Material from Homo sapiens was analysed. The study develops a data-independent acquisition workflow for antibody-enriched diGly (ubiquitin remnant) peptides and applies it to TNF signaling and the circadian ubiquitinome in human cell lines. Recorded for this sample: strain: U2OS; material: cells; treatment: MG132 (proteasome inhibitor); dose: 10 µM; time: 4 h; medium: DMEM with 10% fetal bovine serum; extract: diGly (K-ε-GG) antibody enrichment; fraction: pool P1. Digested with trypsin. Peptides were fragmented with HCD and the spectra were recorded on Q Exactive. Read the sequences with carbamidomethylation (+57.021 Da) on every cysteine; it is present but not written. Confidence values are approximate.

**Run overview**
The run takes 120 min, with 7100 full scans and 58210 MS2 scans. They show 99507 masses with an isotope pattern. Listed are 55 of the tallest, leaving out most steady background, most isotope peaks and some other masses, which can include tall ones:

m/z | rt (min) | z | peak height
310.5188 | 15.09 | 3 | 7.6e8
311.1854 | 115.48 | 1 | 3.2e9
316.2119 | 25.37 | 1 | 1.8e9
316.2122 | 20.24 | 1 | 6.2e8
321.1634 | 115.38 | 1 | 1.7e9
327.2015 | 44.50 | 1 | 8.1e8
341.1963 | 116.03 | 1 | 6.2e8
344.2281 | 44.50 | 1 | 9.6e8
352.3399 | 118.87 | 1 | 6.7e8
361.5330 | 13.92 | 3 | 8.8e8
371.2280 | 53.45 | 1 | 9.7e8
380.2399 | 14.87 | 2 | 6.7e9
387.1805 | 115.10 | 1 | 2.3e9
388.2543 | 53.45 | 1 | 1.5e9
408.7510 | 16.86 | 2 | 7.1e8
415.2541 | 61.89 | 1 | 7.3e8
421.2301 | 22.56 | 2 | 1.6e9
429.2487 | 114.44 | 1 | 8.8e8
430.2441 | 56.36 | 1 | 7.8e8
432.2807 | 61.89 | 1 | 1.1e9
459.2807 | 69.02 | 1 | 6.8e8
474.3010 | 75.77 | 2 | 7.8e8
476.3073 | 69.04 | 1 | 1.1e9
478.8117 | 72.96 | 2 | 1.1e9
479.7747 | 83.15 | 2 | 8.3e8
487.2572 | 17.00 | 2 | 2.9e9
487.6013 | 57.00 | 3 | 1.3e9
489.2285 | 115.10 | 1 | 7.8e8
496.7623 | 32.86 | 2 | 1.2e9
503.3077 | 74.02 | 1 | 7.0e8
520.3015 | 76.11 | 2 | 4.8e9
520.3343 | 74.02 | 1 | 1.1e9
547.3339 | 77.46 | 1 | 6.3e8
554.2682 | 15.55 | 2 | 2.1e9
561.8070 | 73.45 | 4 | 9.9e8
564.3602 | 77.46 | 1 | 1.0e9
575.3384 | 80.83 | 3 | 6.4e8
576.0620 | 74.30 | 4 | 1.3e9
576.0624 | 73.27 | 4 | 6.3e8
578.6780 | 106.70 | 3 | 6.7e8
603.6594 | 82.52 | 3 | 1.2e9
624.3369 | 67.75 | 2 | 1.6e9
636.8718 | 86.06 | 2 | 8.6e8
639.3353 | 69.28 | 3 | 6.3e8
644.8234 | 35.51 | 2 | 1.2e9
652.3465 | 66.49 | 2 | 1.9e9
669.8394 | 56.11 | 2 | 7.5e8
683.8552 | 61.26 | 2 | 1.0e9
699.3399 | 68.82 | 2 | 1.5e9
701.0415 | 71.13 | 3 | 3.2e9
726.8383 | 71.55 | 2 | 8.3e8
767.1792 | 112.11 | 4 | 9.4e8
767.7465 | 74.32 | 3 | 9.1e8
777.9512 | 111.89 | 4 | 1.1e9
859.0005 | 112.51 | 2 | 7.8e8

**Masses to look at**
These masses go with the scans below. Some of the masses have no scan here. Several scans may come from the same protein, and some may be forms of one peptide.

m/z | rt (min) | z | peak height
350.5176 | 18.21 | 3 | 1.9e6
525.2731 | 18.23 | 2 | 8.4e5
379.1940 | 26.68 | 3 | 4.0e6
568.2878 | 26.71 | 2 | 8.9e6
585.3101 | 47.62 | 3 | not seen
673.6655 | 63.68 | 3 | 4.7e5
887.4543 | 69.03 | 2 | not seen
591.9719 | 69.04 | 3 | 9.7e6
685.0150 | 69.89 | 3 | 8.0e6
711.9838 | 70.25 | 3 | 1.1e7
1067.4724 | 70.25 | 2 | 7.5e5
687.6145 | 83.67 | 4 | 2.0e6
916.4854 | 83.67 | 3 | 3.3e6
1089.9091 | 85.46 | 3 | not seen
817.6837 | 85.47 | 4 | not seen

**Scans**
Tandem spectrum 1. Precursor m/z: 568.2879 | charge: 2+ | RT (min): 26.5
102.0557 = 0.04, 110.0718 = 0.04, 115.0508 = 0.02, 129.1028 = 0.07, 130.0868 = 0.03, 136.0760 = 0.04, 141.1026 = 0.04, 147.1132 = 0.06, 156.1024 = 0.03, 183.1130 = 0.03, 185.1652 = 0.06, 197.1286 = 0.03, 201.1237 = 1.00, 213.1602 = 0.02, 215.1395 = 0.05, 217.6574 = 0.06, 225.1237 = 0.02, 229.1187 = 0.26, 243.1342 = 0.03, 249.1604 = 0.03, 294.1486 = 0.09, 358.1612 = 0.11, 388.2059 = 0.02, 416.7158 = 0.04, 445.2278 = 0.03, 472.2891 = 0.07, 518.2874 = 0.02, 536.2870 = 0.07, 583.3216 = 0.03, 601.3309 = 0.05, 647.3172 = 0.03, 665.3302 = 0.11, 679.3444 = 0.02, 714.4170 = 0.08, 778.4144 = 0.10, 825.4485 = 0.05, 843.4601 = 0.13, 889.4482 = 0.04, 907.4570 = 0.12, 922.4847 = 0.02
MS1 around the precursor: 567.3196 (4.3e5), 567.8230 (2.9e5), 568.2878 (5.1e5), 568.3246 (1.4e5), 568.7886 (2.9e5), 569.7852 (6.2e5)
Sequence: DIELEK(gg)M(ox)K
Reliability: 99%
Peak annotations:
102.0557 = 0.04 Imm-E, 110.0718 = 0.04 unassigned, 115.0508 = 0.02 unassigned, 129.1028 = 0.07 y(1)-H2O, 130.0868 = 0.03 y(1)-NH3, 136.0760 = 0.04 unassigned, 141.1026 = 0.04 unassigned, 147.1132 = 0.06 y(1), 156.1024 = 0.03 unassigned, 183.1130 = 0.03 unassigned, 185.1652 = 0.06 unassigned, 197.1286 = 0.03 unassigned, 201.1237 = 1.00 a(2), 213.1602 = 0.02 unassigned, 215.1395 = 0.05 internal-IE-CO, 217.6574 = 0.06 unassigned, 225.1237 = 0.02 internal-IE-H2O, 229.1187 = 0.26 b(2), 243.1342 = 0.03 internal-IE, 249.1604 = 0.03 unassigned, 294.1486 = 0.09 y(2), 358.1612 = 0.11 b(3), 388.2059 = 0.02 unassigned, 416.7158 = 0.04 unassigned, 445.2278 = 0.03 y(6)-H2O 2+, 472.2891 = 0.07 y(3)-CH4SO, 518.2874 = 0.02 unassigned, 536.2870 = 0.07 y(3), 583.3216 = 0.03 unassigned, 601.3309 = 0.05 y(4)-CH4SO, 647.3172 = 0.03 y(4)-H2O, 665.3302 = 0.11 y(4), 679.3444 = 0.02 unassigned, 714.4170 = 0.08 y(5)-CH4SO, 778.4144 = 0.10 y(5), 825.4485 = 0.05 unassigned, 843.4601 = 0.13 y(6)-CH4SO, 889.4482 = 0.04 y(6)-H2O, 907.4570 = 0.12 y(6), 922.4847 = 0.02 unassigned

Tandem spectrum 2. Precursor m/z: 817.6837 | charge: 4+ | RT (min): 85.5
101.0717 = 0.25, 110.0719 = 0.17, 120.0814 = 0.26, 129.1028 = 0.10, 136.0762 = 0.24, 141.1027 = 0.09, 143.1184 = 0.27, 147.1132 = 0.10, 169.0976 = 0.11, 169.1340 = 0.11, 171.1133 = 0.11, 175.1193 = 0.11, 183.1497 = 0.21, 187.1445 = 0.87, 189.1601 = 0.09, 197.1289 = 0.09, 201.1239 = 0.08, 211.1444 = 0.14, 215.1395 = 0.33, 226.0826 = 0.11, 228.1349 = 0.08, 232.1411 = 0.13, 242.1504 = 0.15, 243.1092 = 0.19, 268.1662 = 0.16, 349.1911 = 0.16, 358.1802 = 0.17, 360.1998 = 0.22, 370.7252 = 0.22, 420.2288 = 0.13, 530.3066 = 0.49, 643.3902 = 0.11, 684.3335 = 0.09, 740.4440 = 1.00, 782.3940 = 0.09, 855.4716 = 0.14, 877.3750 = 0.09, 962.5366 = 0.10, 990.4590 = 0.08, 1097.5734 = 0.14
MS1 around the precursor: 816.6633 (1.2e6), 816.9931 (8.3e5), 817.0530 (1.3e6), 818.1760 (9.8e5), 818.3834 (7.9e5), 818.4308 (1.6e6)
Sequence: TISAQNM(ox)DILQNPLM(ox)IK(gg)INQDPLGIQGR
Reliability: 90%
Peak annotations:
101.0717 = 0.25 Imm-Q, 110.0719 = 0.17 unassigned, 120.0814 = 0.26 unassigned, 129.1028 = 0.10 unassigned, 136.0762 = 0.24 unassigned, 141.1027 = 0.09 unassigned, 143.1184 = 0.27 internal-LG-CO, 147.1132 = 0.10 unassigned, 169.0976 = 0.11 unassigned, 169.1340 = 0.11 unassigned, 171.1133 = 0.11 internal-LG, 175.1193 = 0.11 y(1), 183.1497 = 0.21 internal-PL-CO, 187.1445 = 0.87 a(2), 189.1601 = 0.09 unassigned, 197.1289 = 0.09 b(2)-H2O, 201.1239 = 0.08 internal-IS, 211.1444 = 0.14 internal-PL, 215.1395 = 0.33 b(2), 226.0826 = 0.11 unassigned, 228.1349 = 0.08 internal-IN, 232.1411 = 0.13 y(2), 242.1504 = 0.15 internal-LQ, 243.1092 = 0.19 internal-QN, 268.1662 = 0.16 internal-PLG, 349.1911 = 0.16 unassigned, 358.1802 = 0.17 internal-PLM(ox), 360.1998 = 0.22 y(3), 370.7252 = 0.22 y(7) 2+, 420.2288 = 0.13 unassigned, 530.3066 = 0.49 y(5), 643.3902 = 0.11 y(6), 684.3335 = 0.09 unassigned, 740.4440 = 1.00 y(7), 782.3940 = 0.09 unassigned, 855.4716 = 0.14 y(8), 877.3750 = 0.09 b(8), 962.5366 = 0.10 unassigned, 990.4590 = 0.08 b(9), 1097.5734 = 0.14 y(10)

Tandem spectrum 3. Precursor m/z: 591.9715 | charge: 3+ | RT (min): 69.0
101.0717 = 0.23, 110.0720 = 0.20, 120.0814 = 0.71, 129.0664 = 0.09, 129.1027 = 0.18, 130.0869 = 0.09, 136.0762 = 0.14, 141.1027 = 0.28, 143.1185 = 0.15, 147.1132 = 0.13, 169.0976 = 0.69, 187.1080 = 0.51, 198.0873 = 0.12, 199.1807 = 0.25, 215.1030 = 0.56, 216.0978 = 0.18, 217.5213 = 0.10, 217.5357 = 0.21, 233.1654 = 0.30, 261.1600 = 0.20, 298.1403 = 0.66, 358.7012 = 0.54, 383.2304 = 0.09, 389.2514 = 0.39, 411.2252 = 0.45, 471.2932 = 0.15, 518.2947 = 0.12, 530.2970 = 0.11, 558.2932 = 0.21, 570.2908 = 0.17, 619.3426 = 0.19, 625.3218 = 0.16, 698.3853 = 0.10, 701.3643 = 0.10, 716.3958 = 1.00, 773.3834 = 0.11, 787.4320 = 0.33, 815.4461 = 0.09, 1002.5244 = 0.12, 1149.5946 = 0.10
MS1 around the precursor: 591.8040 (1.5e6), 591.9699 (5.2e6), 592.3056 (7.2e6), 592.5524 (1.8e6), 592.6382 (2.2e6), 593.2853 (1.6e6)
Sequence: VDPAELFSQAPTEK(gg)K
Reliability: 99%
Peak annotations:
101.0717 = 0.23 Imm-Q, 110.0720 = 0.20 unassigned, 120.0814 = 0.71 Imm-F, 129.0664 = 0.09 unassigned, 129.1027 = 0.18 y(1)-H2O, 130.0869 = 0.09 y(1)-NH3, 136.0762 = 0.14 unassigned, 141.1027 = 0.28 internal-PA-CO, 143.1185 = 0.15 unassigned, 147.1132 = 0.13 y(1), 169.0976 = 0.69 internal-PA, 187.1080 = 0.51 a(2), 198.0873 = 0.12 internal-SQ-H2O, 199.1807 = 0.25 unassigned, 215.1030 = 0.56 b(2), 216.0978 = 0.18 internal-SQ, 217.5213 = 0.10 unassigned, 217.5357 = 0.21 unassigned, 233.1654 = 0.30 internal-LF-CO, 261.1600 = 0.20 internal-LF, 298.1403 = 0.66 internal-PAE, 358.7012 = 0.54 y(5) 2+, 383.2304 = 0.09 unassigned, 389.2514 = 0.39 y(2), 411.2252 = 0.45 internal-PAEL, 471.2932 = 0.15 unassigned, 518.2947 = 0.12 y(3), 530.2970 = 0.11 unassigned, 558.2932 = 0.21 internal-PAELF, 570.2908 = 0.17 internal-PTEK(gg), 619.3426 = 0.19 y(4), 625.3218 = 0.16 b(6), 698.3853 = 0.10 y(5)-H2O, 701.3643 = 0.10 unassigned, 716.3958 = 1.00 y(5), 773.3834 = 0.11 unassigned, 787.4320 = 0.33 y(6), 815.4461 = 0.09 unassigned, 1002.5244 = 0.12 y(8), 1149.5946 = 0.10 y(9)

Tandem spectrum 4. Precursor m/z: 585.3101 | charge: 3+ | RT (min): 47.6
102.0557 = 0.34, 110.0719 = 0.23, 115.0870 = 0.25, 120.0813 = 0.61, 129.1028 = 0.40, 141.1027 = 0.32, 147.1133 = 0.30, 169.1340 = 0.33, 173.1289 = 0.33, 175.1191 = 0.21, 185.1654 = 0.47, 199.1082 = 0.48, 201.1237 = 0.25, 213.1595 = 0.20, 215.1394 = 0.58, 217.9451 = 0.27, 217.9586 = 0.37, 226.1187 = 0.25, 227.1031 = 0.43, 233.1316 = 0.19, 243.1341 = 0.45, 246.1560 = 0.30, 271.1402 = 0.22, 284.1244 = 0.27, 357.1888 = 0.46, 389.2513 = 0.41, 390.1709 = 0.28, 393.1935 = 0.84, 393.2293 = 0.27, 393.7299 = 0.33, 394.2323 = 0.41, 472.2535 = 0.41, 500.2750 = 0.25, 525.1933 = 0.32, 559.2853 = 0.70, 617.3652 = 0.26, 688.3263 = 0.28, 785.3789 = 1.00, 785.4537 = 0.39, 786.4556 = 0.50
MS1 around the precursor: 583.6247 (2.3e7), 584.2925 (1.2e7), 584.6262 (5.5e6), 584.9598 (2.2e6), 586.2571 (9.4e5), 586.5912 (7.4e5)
Sequence: LSLK(gg)QGEVPESPEAR
Reliability: 99%
Peak annotations:
102.0557 = 0.34 Imm-E, 110.0719 = 0.23 unassigned, 115.0870 = 0.25 unassigned, 120.0813 = 0.61 unassigned, 129.1028 = 0.40 unassigned, 141.1027 = 0.32 unassigned, 147.1133 = 0.30 unassigned, 169.1340 = 0.33 unassigned, 173.1289 = 0.33 a(2), 175.1191 = 0.21 y(1), 185.1654 = 0.47 unassigned, 199.1082 = 0.48 unassigned, 201.1237 = 0.25 b(2), 213.1595 = 0.20 unassigned, 215.1394 = 0.58 unassigned, 217.9451 = 0.27 unassigned, 217.9586 = 0.37 unassigned, 226.1187 = 0.25 unassigned, 227.1031 = 0.43 unassigned, 233.1316 = 0.19 unassigned, 243.1341 = 0.45 unassigned, 246.1560 = 0.30 y(2), 271.1402 = 0.22 y(5)-H2O 2+, 284.1244 = 0.27 unassigned, 357.1888 = 0.46 y(3)-H2O, 389.2513 = 0.41 unassigned, 390.1709 = 0.28 unassigned, 393.1935 = 0.84 y(7) 2+, 393.2293 = 0.27 unassigned, 393.7299 = 0.33 unassigned, 394.2323 = 0.41 unassigned, 472.2535 = 0.41 y(4), 500.2750 = 0.25 unassigned, 525.1933 = 0.32 unassigned, 559.2853 = 0.70 y(5), 617.3652 = 0.26 unassigned, 688.3263 = 0.28 y(6), 785.3789 = 1.00 y(7), 785.4537 = 0.39 unassigned, 786.4556 = 0.50 unassigned

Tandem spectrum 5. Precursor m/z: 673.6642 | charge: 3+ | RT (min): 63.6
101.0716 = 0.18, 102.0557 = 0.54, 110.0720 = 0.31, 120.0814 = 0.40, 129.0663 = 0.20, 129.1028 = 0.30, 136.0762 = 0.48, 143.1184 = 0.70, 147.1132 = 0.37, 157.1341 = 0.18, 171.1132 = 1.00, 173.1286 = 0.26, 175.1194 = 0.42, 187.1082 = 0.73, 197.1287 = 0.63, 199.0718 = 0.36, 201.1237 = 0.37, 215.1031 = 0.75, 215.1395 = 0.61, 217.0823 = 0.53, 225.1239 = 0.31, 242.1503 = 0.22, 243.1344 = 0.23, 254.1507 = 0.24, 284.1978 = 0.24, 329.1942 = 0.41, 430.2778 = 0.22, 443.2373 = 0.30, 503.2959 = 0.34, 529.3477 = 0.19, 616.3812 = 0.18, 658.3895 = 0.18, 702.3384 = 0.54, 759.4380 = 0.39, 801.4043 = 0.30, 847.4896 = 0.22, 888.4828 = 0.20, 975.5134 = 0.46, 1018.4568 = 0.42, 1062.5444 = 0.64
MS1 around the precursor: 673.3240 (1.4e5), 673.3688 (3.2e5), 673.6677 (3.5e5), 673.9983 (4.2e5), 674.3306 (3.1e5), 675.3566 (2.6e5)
Sequence: EIESEIDSEEELINK(gg)K
Reliability: 90%
Peak annotations:
101.0716 = 0.18 unassigned, 102.0557 = 0.54 a(1), 110.0720 = 0.31 unassigned, 120.0814 = 0.40 unassigned, 129.0663 = 0.20 unassigned, 129.1028 = 0.30 y(1)-H2O, 136.0762 = 0.48 unassigned, 143.1184 = 0.70 unassigned, 147.1132 = 0.37 y(1), 157.1341 = 0.18 unassigned, 171.1132 = 1.00 unassigned, 173.1286 = 0.26 unassigned, 175.1194 = 0.42 unassigned, 187.1082 = 0.73 unassigned, 197.1287 = 0.63 unassigned, 199.0718 = 0.36 unassigned, 201.1237 = 0.37 unassigned, 215.1031 = 0.75 unassigned, 215.1395 = 0.61 a(2), 217.0823 = 0.53 unassigned, 225.1239 = 0.31 b(2)-H2O, 242.1503 = 0.22 unassigned, 243.1344 = 0.23 b(2), 254.1507 = 0.24 unassigned, 284.1978 = 0.24 unassigned, 329.1942 = 0.41 unassigned, 430.2778 = 0.22 unassigned, 443.2373 = 0.30 unassigned, 503.2959 = 0.34 y(3), 529.3477 = 0.19 unassigned, 616.3812 = 0.18 y(4), 658.3895 = 0.18 unassigned, 702.3384 = 0.54 unassigned, 759.4380 = 0.39 unassigned, 801.4043 = 0.30 unassigned, 847.4896 = 0.22 unassigned, 888.4828 = 0.20 unassigned, 975.5134 = 0.46 unassigned, 1018.4568 = 0.42 unassigned, 1062.5444 = 0.64 unassigned
Further peaks fit a co-eluting peptide: VALSSETEVALAR, charge 2, m/z 673.37; its peaks: b(2) 171.11, y(1) 175.12, b(3) 284.20, y(4) 430.28, y(5) 529.35, y(6) 658.39, y(7) 759.44, y(8) 888.48, y(9) 975.51, y(10) 1062.54

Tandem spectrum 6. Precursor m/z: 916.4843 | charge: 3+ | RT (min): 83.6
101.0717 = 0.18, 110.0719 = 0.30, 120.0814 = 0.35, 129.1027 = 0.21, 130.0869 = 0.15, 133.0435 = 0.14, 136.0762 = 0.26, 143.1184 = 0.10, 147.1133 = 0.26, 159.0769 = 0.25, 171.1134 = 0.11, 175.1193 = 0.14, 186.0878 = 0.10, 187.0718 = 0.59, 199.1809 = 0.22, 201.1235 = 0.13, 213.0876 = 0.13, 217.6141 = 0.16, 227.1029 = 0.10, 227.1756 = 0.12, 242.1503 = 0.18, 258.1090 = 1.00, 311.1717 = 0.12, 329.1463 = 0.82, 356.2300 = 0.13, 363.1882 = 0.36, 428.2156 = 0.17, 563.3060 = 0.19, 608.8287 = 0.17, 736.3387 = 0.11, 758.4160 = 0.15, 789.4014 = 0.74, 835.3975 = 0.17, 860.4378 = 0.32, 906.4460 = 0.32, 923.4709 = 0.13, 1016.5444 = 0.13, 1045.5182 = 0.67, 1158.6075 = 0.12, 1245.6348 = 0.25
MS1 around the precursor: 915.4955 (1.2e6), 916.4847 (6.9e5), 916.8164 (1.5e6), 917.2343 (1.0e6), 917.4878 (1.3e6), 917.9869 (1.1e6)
Sequence: DAAAVGNHVAK(gg)LLQSIGQAPESISEK
Reliability: 99%
Peak annotations:
101.0717 = 0.18 Imm-Q, 110.0719 = 0.30 Imm-H, 120.0814 = 0.35 unassigned, 129.1027 = 0.21 y(1)-H2O, 130.0869 = 0.15 y(1)-NH3, 133.0435 = 0.14 unassigned, 136.0762 = 0.26 unassigned, 143.1184 = 0.10 internal-AV-CO, 147.1133 = 0.26 y(1), 159.0769 = 0.25 a(2), 171.1134 = 0.11 internal-AV, 175.1193 = 0.14 unassigned, 186.0878 = 0.10 internal-GQ, 187.0718 = 0.59 b(2), 199.1809 = 0.22 internal-LL-CO, 201.1235 = 0.13 internal-SI, 213.0876 = 0.13 unassigned, 217.6141 = 0.16 unassigned, 227.1029 = 0.10 internal-PE, 227.1756 = 0.12 internal-LL, 242.1503 = 0.18 internal-LQ, 258.1090 = 1.00 b(3), 311.1717 = 0.12 unassigned, 329.1463 = 0.82 b(4), 356.2300 = 0.13 internal-K(gg)L, 363.1882 = 0.36 y(3), 428.2156 = 0.17 b(5), 563.3060 = 0.19 y(5), 608.8287 = 0.17 unassigned, 736.3387 = 0.11 b(8), 758.4160 = 0.15 unassigned, 789.4014 = 0.74 y(7), 835.3975 = 0.17 unassigned, 860.4378 = 0.32 y(8), 906.4460 = 0.32 b(10), 923.4709 = 0.13 unassigned, 1016.5444 = 0.13 unassigned, 1045.5182 = 0.67 y(10), 1158.6075 = 0.12 y(11), 1245.6348 = 0.25 y(12)

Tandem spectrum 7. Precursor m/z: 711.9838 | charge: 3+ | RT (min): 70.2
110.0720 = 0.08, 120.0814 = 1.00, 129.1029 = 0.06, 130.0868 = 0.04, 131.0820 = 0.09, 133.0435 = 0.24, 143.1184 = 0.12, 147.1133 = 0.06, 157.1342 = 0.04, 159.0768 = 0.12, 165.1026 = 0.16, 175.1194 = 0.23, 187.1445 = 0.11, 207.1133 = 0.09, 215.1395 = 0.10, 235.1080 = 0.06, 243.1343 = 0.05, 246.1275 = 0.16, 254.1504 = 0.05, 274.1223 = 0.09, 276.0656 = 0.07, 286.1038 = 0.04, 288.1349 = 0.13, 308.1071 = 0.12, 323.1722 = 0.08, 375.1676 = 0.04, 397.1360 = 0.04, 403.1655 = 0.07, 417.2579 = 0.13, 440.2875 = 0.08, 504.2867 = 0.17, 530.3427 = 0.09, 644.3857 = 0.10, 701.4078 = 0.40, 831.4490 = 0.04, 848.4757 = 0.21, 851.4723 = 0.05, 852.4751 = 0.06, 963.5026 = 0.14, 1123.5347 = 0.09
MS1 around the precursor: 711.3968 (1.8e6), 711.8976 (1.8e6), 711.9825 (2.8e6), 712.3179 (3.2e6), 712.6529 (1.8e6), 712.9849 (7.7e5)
Sequence: ASFCLEDSTCDFGNLK(gg)R
Reliability: 99%
Peak annotations:
110.0720 = 0.08 unassigned, 120.0814 = 1.00 Imm-F, 129.1029 = 0.06 unassigned, 130.0868 = 0.04 unassigned, 131.0820 = 0.09 a(2), 133.0435 = 0.24 Imm-C(cam), 143.1184 = 0.12 unassigned, 147.1133 = 0.06 unassigned, 157.1342 = 0.04 unassigned, 159.0768 = 0.12 b(2), 165.1026 = 0.16 unassigned, 175.1194 = 0.23 y(1), 187.1445 = 0.11 unassigned, 207.1133 = 0.09 internal-SF-CO, 215.1395 = 0.10 internal-LE-CO, 235.1080 = 0.06 internal-SF, 243.1343 = 0.05 internal-LE, 246.1275 = 0.16 internal-CL-CO, 254.1504 = 0.05 unassigned, 274.1223 = 0.09 internal-CL, 276.0656 = 0.07 internal-CD, 286.1038 = 0.04 unassigned, 288.1349 = 0.13 b(3)-H2O, 308.1071 = 0.12 internal-FC, 323.1722 = 0.08 unassigned, 375.1676 = 0.04 unassigned, 397.1360 = 0.04 unassigned, 403.1655 = 0.07 internal-CLE, 417.2579 = 0.13 y(2), 440.2875 = 0.08 unassigned, 504.2867 = 0.17 unassigned, 530.3427 = 0.09 y(3), 644.3857 = 0.10 y(4), 701.4078 = 0.40 y(5), 831.4490 = 0.04 y(6)-NH3, 848.4757 = 0.21 y(6), 851.4723 = 0.05 unassigned, 852.4751 = 0.06 unassigned, 963.5026 = 0.14 y(7), 1123.5347 = 0.09 y(8)

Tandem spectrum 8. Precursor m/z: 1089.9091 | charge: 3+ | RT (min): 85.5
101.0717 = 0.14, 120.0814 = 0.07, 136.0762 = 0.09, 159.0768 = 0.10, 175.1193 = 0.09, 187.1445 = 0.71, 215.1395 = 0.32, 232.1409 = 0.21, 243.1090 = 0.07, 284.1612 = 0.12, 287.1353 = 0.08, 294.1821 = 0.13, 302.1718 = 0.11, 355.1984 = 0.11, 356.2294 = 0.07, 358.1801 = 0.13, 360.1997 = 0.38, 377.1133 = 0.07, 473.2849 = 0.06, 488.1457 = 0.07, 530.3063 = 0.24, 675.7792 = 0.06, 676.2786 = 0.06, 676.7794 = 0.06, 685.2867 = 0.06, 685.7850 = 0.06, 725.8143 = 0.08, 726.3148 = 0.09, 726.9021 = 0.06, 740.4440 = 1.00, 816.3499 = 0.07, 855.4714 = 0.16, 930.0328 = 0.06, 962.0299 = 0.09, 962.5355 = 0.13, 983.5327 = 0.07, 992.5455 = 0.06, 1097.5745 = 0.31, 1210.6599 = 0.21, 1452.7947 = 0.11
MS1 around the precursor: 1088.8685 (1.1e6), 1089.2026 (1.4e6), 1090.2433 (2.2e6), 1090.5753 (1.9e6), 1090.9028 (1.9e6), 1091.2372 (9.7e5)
The same neutral mass as scan 2, in a different charge state and at about the same time. Recurring here: scan 2's b(2), y(1), y(2), y(3), y(5), y(7), y(8) and y(10).
Sequence: TISAQNM(ox)DILQNPLM(ox)IK(gg)INQDPLGIQGR
Reliability: 90%
Peak annotations:
101.0717 = 0.14 Imm-Q, 120.0814 = 0.07 unassigned, 136.0762 = 0.09 unassigned, 159.0768 = 0.10 internal-SA, 175.1193 = 0.09 y(1), 187.1445 = 0.71 a(2), 215.1395 = 0.32 b(2), 232.1409 = 0.21 y(2), 243.1090 = 0.07 internal-QN, 284.1612 = 0.12 b(3)-H2O, 287.1353 = 0.08 internal-SAQ, 294.1821 = 0.13 unassigned, 302.1718 = 0.11 b(3), 355.1984 = 0.11 b(4)-H2O, 356.2294 = 0.07 internal-IK(gg), 358.1801 = 0.13 internal-PLM(ox), 360.1997 = 0.38 y(3), 377.1133 = 0.07 internal-NM(ox)D, 473.2849 = 0.06 y(4), 488.1457 = 0.07 unassigned, 530.3063 = 0.24 y(5), 675.7792 = 0.06 unassigned, 676.2786 = 0.06 unassigned, 676.7794 = 0.06 unassigned, 685.2867 = 0.06 unassigned, 685.7850 = 0.06 unassigned, 725.8143 = 0.08 unassigned, 726.3148 = 0.09 unassigned, 726.9021 = 0.06 y(12) 2+, 740.4440 = 1.00 y(7), 816.3499 = 0.07 unassigned, 855.4714 = 0.16 y(8), 930.0328 = 0.06 y(16)-CH4SO 2+, 962.0299 = 0.09 y(16) 2+, 962.5355 = 0.13 y(16) 2+ isotope, 983.5327 = 0.07 y(9), 992.5455 = 0.06 unassigned, 1097.5745 = 0.31 y(10), 1210.6599 = 0.21 y(11), 1452.7947 = 0.11 y(12)

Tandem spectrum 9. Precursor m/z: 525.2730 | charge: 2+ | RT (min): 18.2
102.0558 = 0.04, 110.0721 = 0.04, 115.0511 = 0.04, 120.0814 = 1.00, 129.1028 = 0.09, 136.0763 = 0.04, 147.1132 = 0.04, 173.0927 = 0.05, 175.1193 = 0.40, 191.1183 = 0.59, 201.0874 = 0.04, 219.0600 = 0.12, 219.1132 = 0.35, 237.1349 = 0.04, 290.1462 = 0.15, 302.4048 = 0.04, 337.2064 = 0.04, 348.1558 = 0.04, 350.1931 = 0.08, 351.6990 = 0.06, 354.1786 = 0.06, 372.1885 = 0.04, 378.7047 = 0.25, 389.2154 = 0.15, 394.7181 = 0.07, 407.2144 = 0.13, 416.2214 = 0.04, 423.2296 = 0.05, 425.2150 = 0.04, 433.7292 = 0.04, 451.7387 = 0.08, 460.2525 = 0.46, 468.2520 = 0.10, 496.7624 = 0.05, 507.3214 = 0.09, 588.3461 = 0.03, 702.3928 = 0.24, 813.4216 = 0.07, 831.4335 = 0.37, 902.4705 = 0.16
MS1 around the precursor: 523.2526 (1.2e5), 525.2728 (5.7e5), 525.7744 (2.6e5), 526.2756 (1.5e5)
Sequence: FAEK(gg)AVDR
Reliability: 99%
Peak annotations:
102.0558 = 0.04 Imm-E, 110.0721 = 0.04 unassigned, 115.0511 = 0.04 unassigned, 120.0814 = 1.00 Imm-F, 129.1028 = 0.09 unassigned, 136.0763 = 0.04 unassigned, 147.1132 = 0.04 unassigned, 173.0927 = 0.05 internal-AE-CO, 175.1193 = 0.40 y(1), 191.1183 = 0.59 a(2), 201.0874 = 0.04 internal-AE, 219.0600 = 0.12 unassigned, 219.1132 = 0.35 b(2), 237.1349 = 0.04 unassigned, 290.1462 = 0.15 y(2), 302.4048 = 0.04 unassigned, 337.2064 = 0.04 unassigned, 348.1558 = 0.04 b(3), 350.1931 = 0.08 unassigned, 351.6990 = 0.06 y(5) 2+, 354.1786 = 0.06 unassigned, 372.1885 = 0.04 y(3)-NH3, 378.7047 = 0.25 unassigned, 389.2154 = 0.15 y(3), 394.7181 = 0.07 unassigned, 407.2144 = 0.13 y(6)-H2O 2+, 416.2214 = 0.04 y(6) 2+, 423.2296 = 0.05 unassigned, 425.2150 = 0.04 unassigned, 433.7292 = 0.04 unassigned, 451.7387 = 0.08 y(7) 2+, 460.2525 = 0.46 y(4), 468.2520 = 0.10 unassigned, 496.7624 = 0.05 unassigned, 507.3214 = 0.09 unassigned, 588.3461 = 0.03 unassigned, 702.3928 = 0.24 y(5), 813.4216 = 0.07 y(6)-H2O, 831.4335 = 0.37 y(6), 902.4705 = 0.16 y(7)

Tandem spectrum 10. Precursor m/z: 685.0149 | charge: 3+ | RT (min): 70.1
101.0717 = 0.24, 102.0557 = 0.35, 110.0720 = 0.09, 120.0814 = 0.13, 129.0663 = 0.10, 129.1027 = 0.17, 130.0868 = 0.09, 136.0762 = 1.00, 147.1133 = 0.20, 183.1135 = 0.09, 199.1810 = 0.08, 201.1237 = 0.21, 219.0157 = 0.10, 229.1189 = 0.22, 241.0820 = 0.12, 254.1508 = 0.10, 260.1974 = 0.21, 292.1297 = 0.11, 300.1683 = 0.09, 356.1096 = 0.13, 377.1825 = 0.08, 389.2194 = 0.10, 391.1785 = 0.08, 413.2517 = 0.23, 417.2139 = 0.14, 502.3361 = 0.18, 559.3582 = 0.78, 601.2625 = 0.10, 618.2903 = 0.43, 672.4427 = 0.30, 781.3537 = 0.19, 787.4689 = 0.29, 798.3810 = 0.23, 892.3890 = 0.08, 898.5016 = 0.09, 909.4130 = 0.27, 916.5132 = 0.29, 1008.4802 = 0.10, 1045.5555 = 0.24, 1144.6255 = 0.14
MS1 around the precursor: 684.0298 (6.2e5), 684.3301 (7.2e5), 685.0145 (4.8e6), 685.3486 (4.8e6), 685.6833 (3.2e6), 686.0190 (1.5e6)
Sequence: YPGVSNYQVEEDIGK(gg)LK
Reliability: 98%
Peak annotations:
101.0717 = 0.24 Imm-Q, 102.0557 = 0.35 Imm-E, 110.0720 = 0.09 unassigned, 120.0814 = 0.13 unassigned, 129.0663 = 0.10 unassigned, 129.1027 = 0.17 y(1)-H2O, 130.0868 = 0.09 y(1)-NH3, 136.0762 = 1.00 Imm-Y, 147.1133 = 0.20 y(1), 183.1135 = 0.09 unassigned, 199.1810 = 0.08 unassigned, 201.1237 = 0.21 internal-VE-CO, 219.0157 = 0.10 unassigned, 229.1189 = 0.22 internal-VE, 241.0820 = 0.12 unassigned, 254.1508 = 0.10 internal-PGV, 260.1974 = 0.21 y(2), 292.1297 = 0.11 internal-YQ, 300.1683 = 0.09 internal-GK(gg), 356.1096 = 0.13 unassigned, 377.1825 = 0.08 unassigned, 389.2194 = 0.10 a(4), 391.1785 = 0.08 unassigned, 413.2517 = 0.23 internal-IGK(gg), 417.2139 = 0.14 b(4), 502.3361 = 0.18 y(3), 559.3582 = 0.78 y(4), 601.2625 = 0.10 b(6)-NH3, 618.2903 = 0.43 b(6), 672.4427 = 0.30 y(5), 781.3537 = 0.19 b(7), 787.4689 = 0.29 y(6), 798.3810 = 0.23 unassigned, 892.3890 = 0.08 b(8)-NH3, 898.5016 = 0.09 y(7)-H2O, 909.4130 = 0.27 b(8), 916.5132 = 0.29 y(7), 1008.4802 = 0.10 b(9), 1045.5555 = 0.24 y(8), 1144.6255 = 0.14 y(9)

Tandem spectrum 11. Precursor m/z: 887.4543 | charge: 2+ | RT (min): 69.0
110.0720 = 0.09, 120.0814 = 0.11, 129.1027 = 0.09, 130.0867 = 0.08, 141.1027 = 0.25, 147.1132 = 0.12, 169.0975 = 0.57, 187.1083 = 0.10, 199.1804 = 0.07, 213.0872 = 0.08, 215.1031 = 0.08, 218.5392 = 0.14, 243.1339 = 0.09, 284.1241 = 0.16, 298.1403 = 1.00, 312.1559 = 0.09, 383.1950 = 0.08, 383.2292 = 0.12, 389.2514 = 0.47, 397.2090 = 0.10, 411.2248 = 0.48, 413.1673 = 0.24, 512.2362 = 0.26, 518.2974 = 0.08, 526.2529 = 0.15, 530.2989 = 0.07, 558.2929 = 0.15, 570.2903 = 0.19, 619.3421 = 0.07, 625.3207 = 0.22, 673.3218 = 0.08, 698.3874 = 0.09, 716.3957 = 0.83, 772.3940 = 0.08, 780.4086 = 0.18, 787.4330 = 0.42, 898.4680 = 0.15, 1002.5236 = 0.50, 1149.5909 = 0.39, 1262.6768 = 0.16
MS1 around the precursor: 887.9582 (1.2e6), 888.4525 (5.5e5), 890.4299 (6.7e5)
Same neutral mass as scan 3, in a different charge state and at about the same time. Recurring here: that scan's y(1), y(2), y(3), y(4), y(5), y(6), y(8) and y(9).
Sequence: VDPAELFSQAPTEK(gg)K
Reliability: 99%
Peak annotations:
110.0720 = 0.09 unassigned, 120.0814 = 0.11 Imm-F, 129.1027 = 0.09 y(1)-H2O, 130.0867 = 0.08 y(1)-NH3, 141.1027 = 0.25 internal-PA-CO, 147.1132 = 0.12 y(1), 169.0975 = 0.57 internal-PA, 187.1083 = 0.10 a(2), 199.1804 = 0.07 unassigned, 213.0872 = 0.08 internal-DP, 215.1031 = 0.08 b(2), 218.5392 = 0.14 unassigned, 243.1339 = 0.09 internal-EL, 284.1241 = 0.16 internal-DPA, 298.1403 = 1.00 internal-PAE, 312.1559 = 0.09 b(3), 383.1950 = 0.08 b(4), 383.2292 = 0.12 unassigned, 389.2514 = 0.47 y(2), 397.2090 = 0.10 unassigned, 411.2248 = 0.48 internal-PAEL, 413.1673 = 0.24 internal-DPAE, 512.2362 = 0.26 b(5), 518.2974 = 0.08 y(3), 526.2529 = 0.15 unassigned, 530.2989 = 0.07 unassigned, 558.2929 = 0.15 internal-PAELF, 570.2903 = 0.19 internal-PTEK(gg), 619.3421 = 0.07 y(4), 625.3207 = 0.22 b(6), 673.3218 = 0.08 unassigned, 698.3874 = 0.09 y(5)-H2O, 716.3957 = 0.83 y(5), 772.3940 = 0.08 b(7), 780.4086 = 0.18 y(13) 2+, 787.4330 = 0.42 y(6), 898.4680 = 0.15 y(7)-NH3, 1002.5236 = 0.50 y(8), 1149.5909 = 0.39 y(9), 1262.6768 = 0.16 y(10)

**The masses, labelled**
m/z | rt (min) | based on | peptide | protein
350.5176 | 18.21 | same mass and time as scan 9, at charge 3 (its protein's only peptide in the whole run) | FAEK(gg)AVDR | PRAG1 (rests on one peptide)
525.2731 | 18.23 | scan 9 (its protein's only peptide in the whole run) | FAEK(gg)AVDR | PRAG1 (rests on one peptide)
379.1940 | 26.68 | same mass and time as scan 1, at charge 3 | DIELEK(gg)M(ox)K | ARFGAP1
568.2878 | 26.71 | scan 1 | DIELEK(gg)M(ox)K | ARFGAP1
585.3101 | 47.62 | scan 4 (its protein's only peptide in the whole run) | LSLK(gg)QGEVPESPEAR | SP140L (rests on one peptide)
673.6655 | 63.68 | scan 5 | EIESEIDSEEELINK(gg)K | MCM6
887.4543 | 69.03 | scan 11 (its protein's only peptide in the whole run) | VDPAELFSQAPTEK(gg)K | TOP3B (rests on one peptide)
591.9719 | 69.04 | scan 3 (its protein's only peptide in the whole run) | VDPAELFSQAPTEK(gg)K | TOP3B (rests on one peptide)
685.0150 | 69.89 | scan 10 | YPGVSNYQVEEDIGK(gg)LK | NAE1
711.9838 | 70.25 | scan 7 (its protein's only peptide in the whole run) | ASFCLEDSTCDFGNLK(gg)R | LOXL1 (rests on one peptide)
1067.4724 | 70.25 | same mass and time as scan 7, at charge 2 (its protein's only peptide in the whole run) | ASFCLEDSTCDFGNLK(gg)R | LOXL1 (rests on one peptide)
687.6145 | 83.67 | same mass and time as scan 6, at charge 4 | DAAAVGNHVAK(gg)LLQSIGQAPESISEK | NAE1
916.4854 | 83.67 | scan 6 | DAAAVGNHVAK(gg)LLQSIGQAPESISEK | NAE1
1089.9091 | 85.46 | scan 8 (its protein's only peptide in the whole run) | TISAQNM(ox)DILQNPLM(ox)IK(gg)INQDPLGIQGR | NAGA (rests on one peptide)
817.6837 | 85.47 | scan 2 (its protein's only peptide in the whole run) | TISAQNM(ox)DILQNPLM(ox)IK(gg)INQDPLGIQGR | NAGA (rests on one peptide)

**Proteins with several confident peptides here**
- Scans 6 and 10: 2 peptides of NEDD8-activating enzyme E1 regulatory subunit (NAE1, Q13564). These scans cover residues 353-378 and 442-458 of its 534 residues.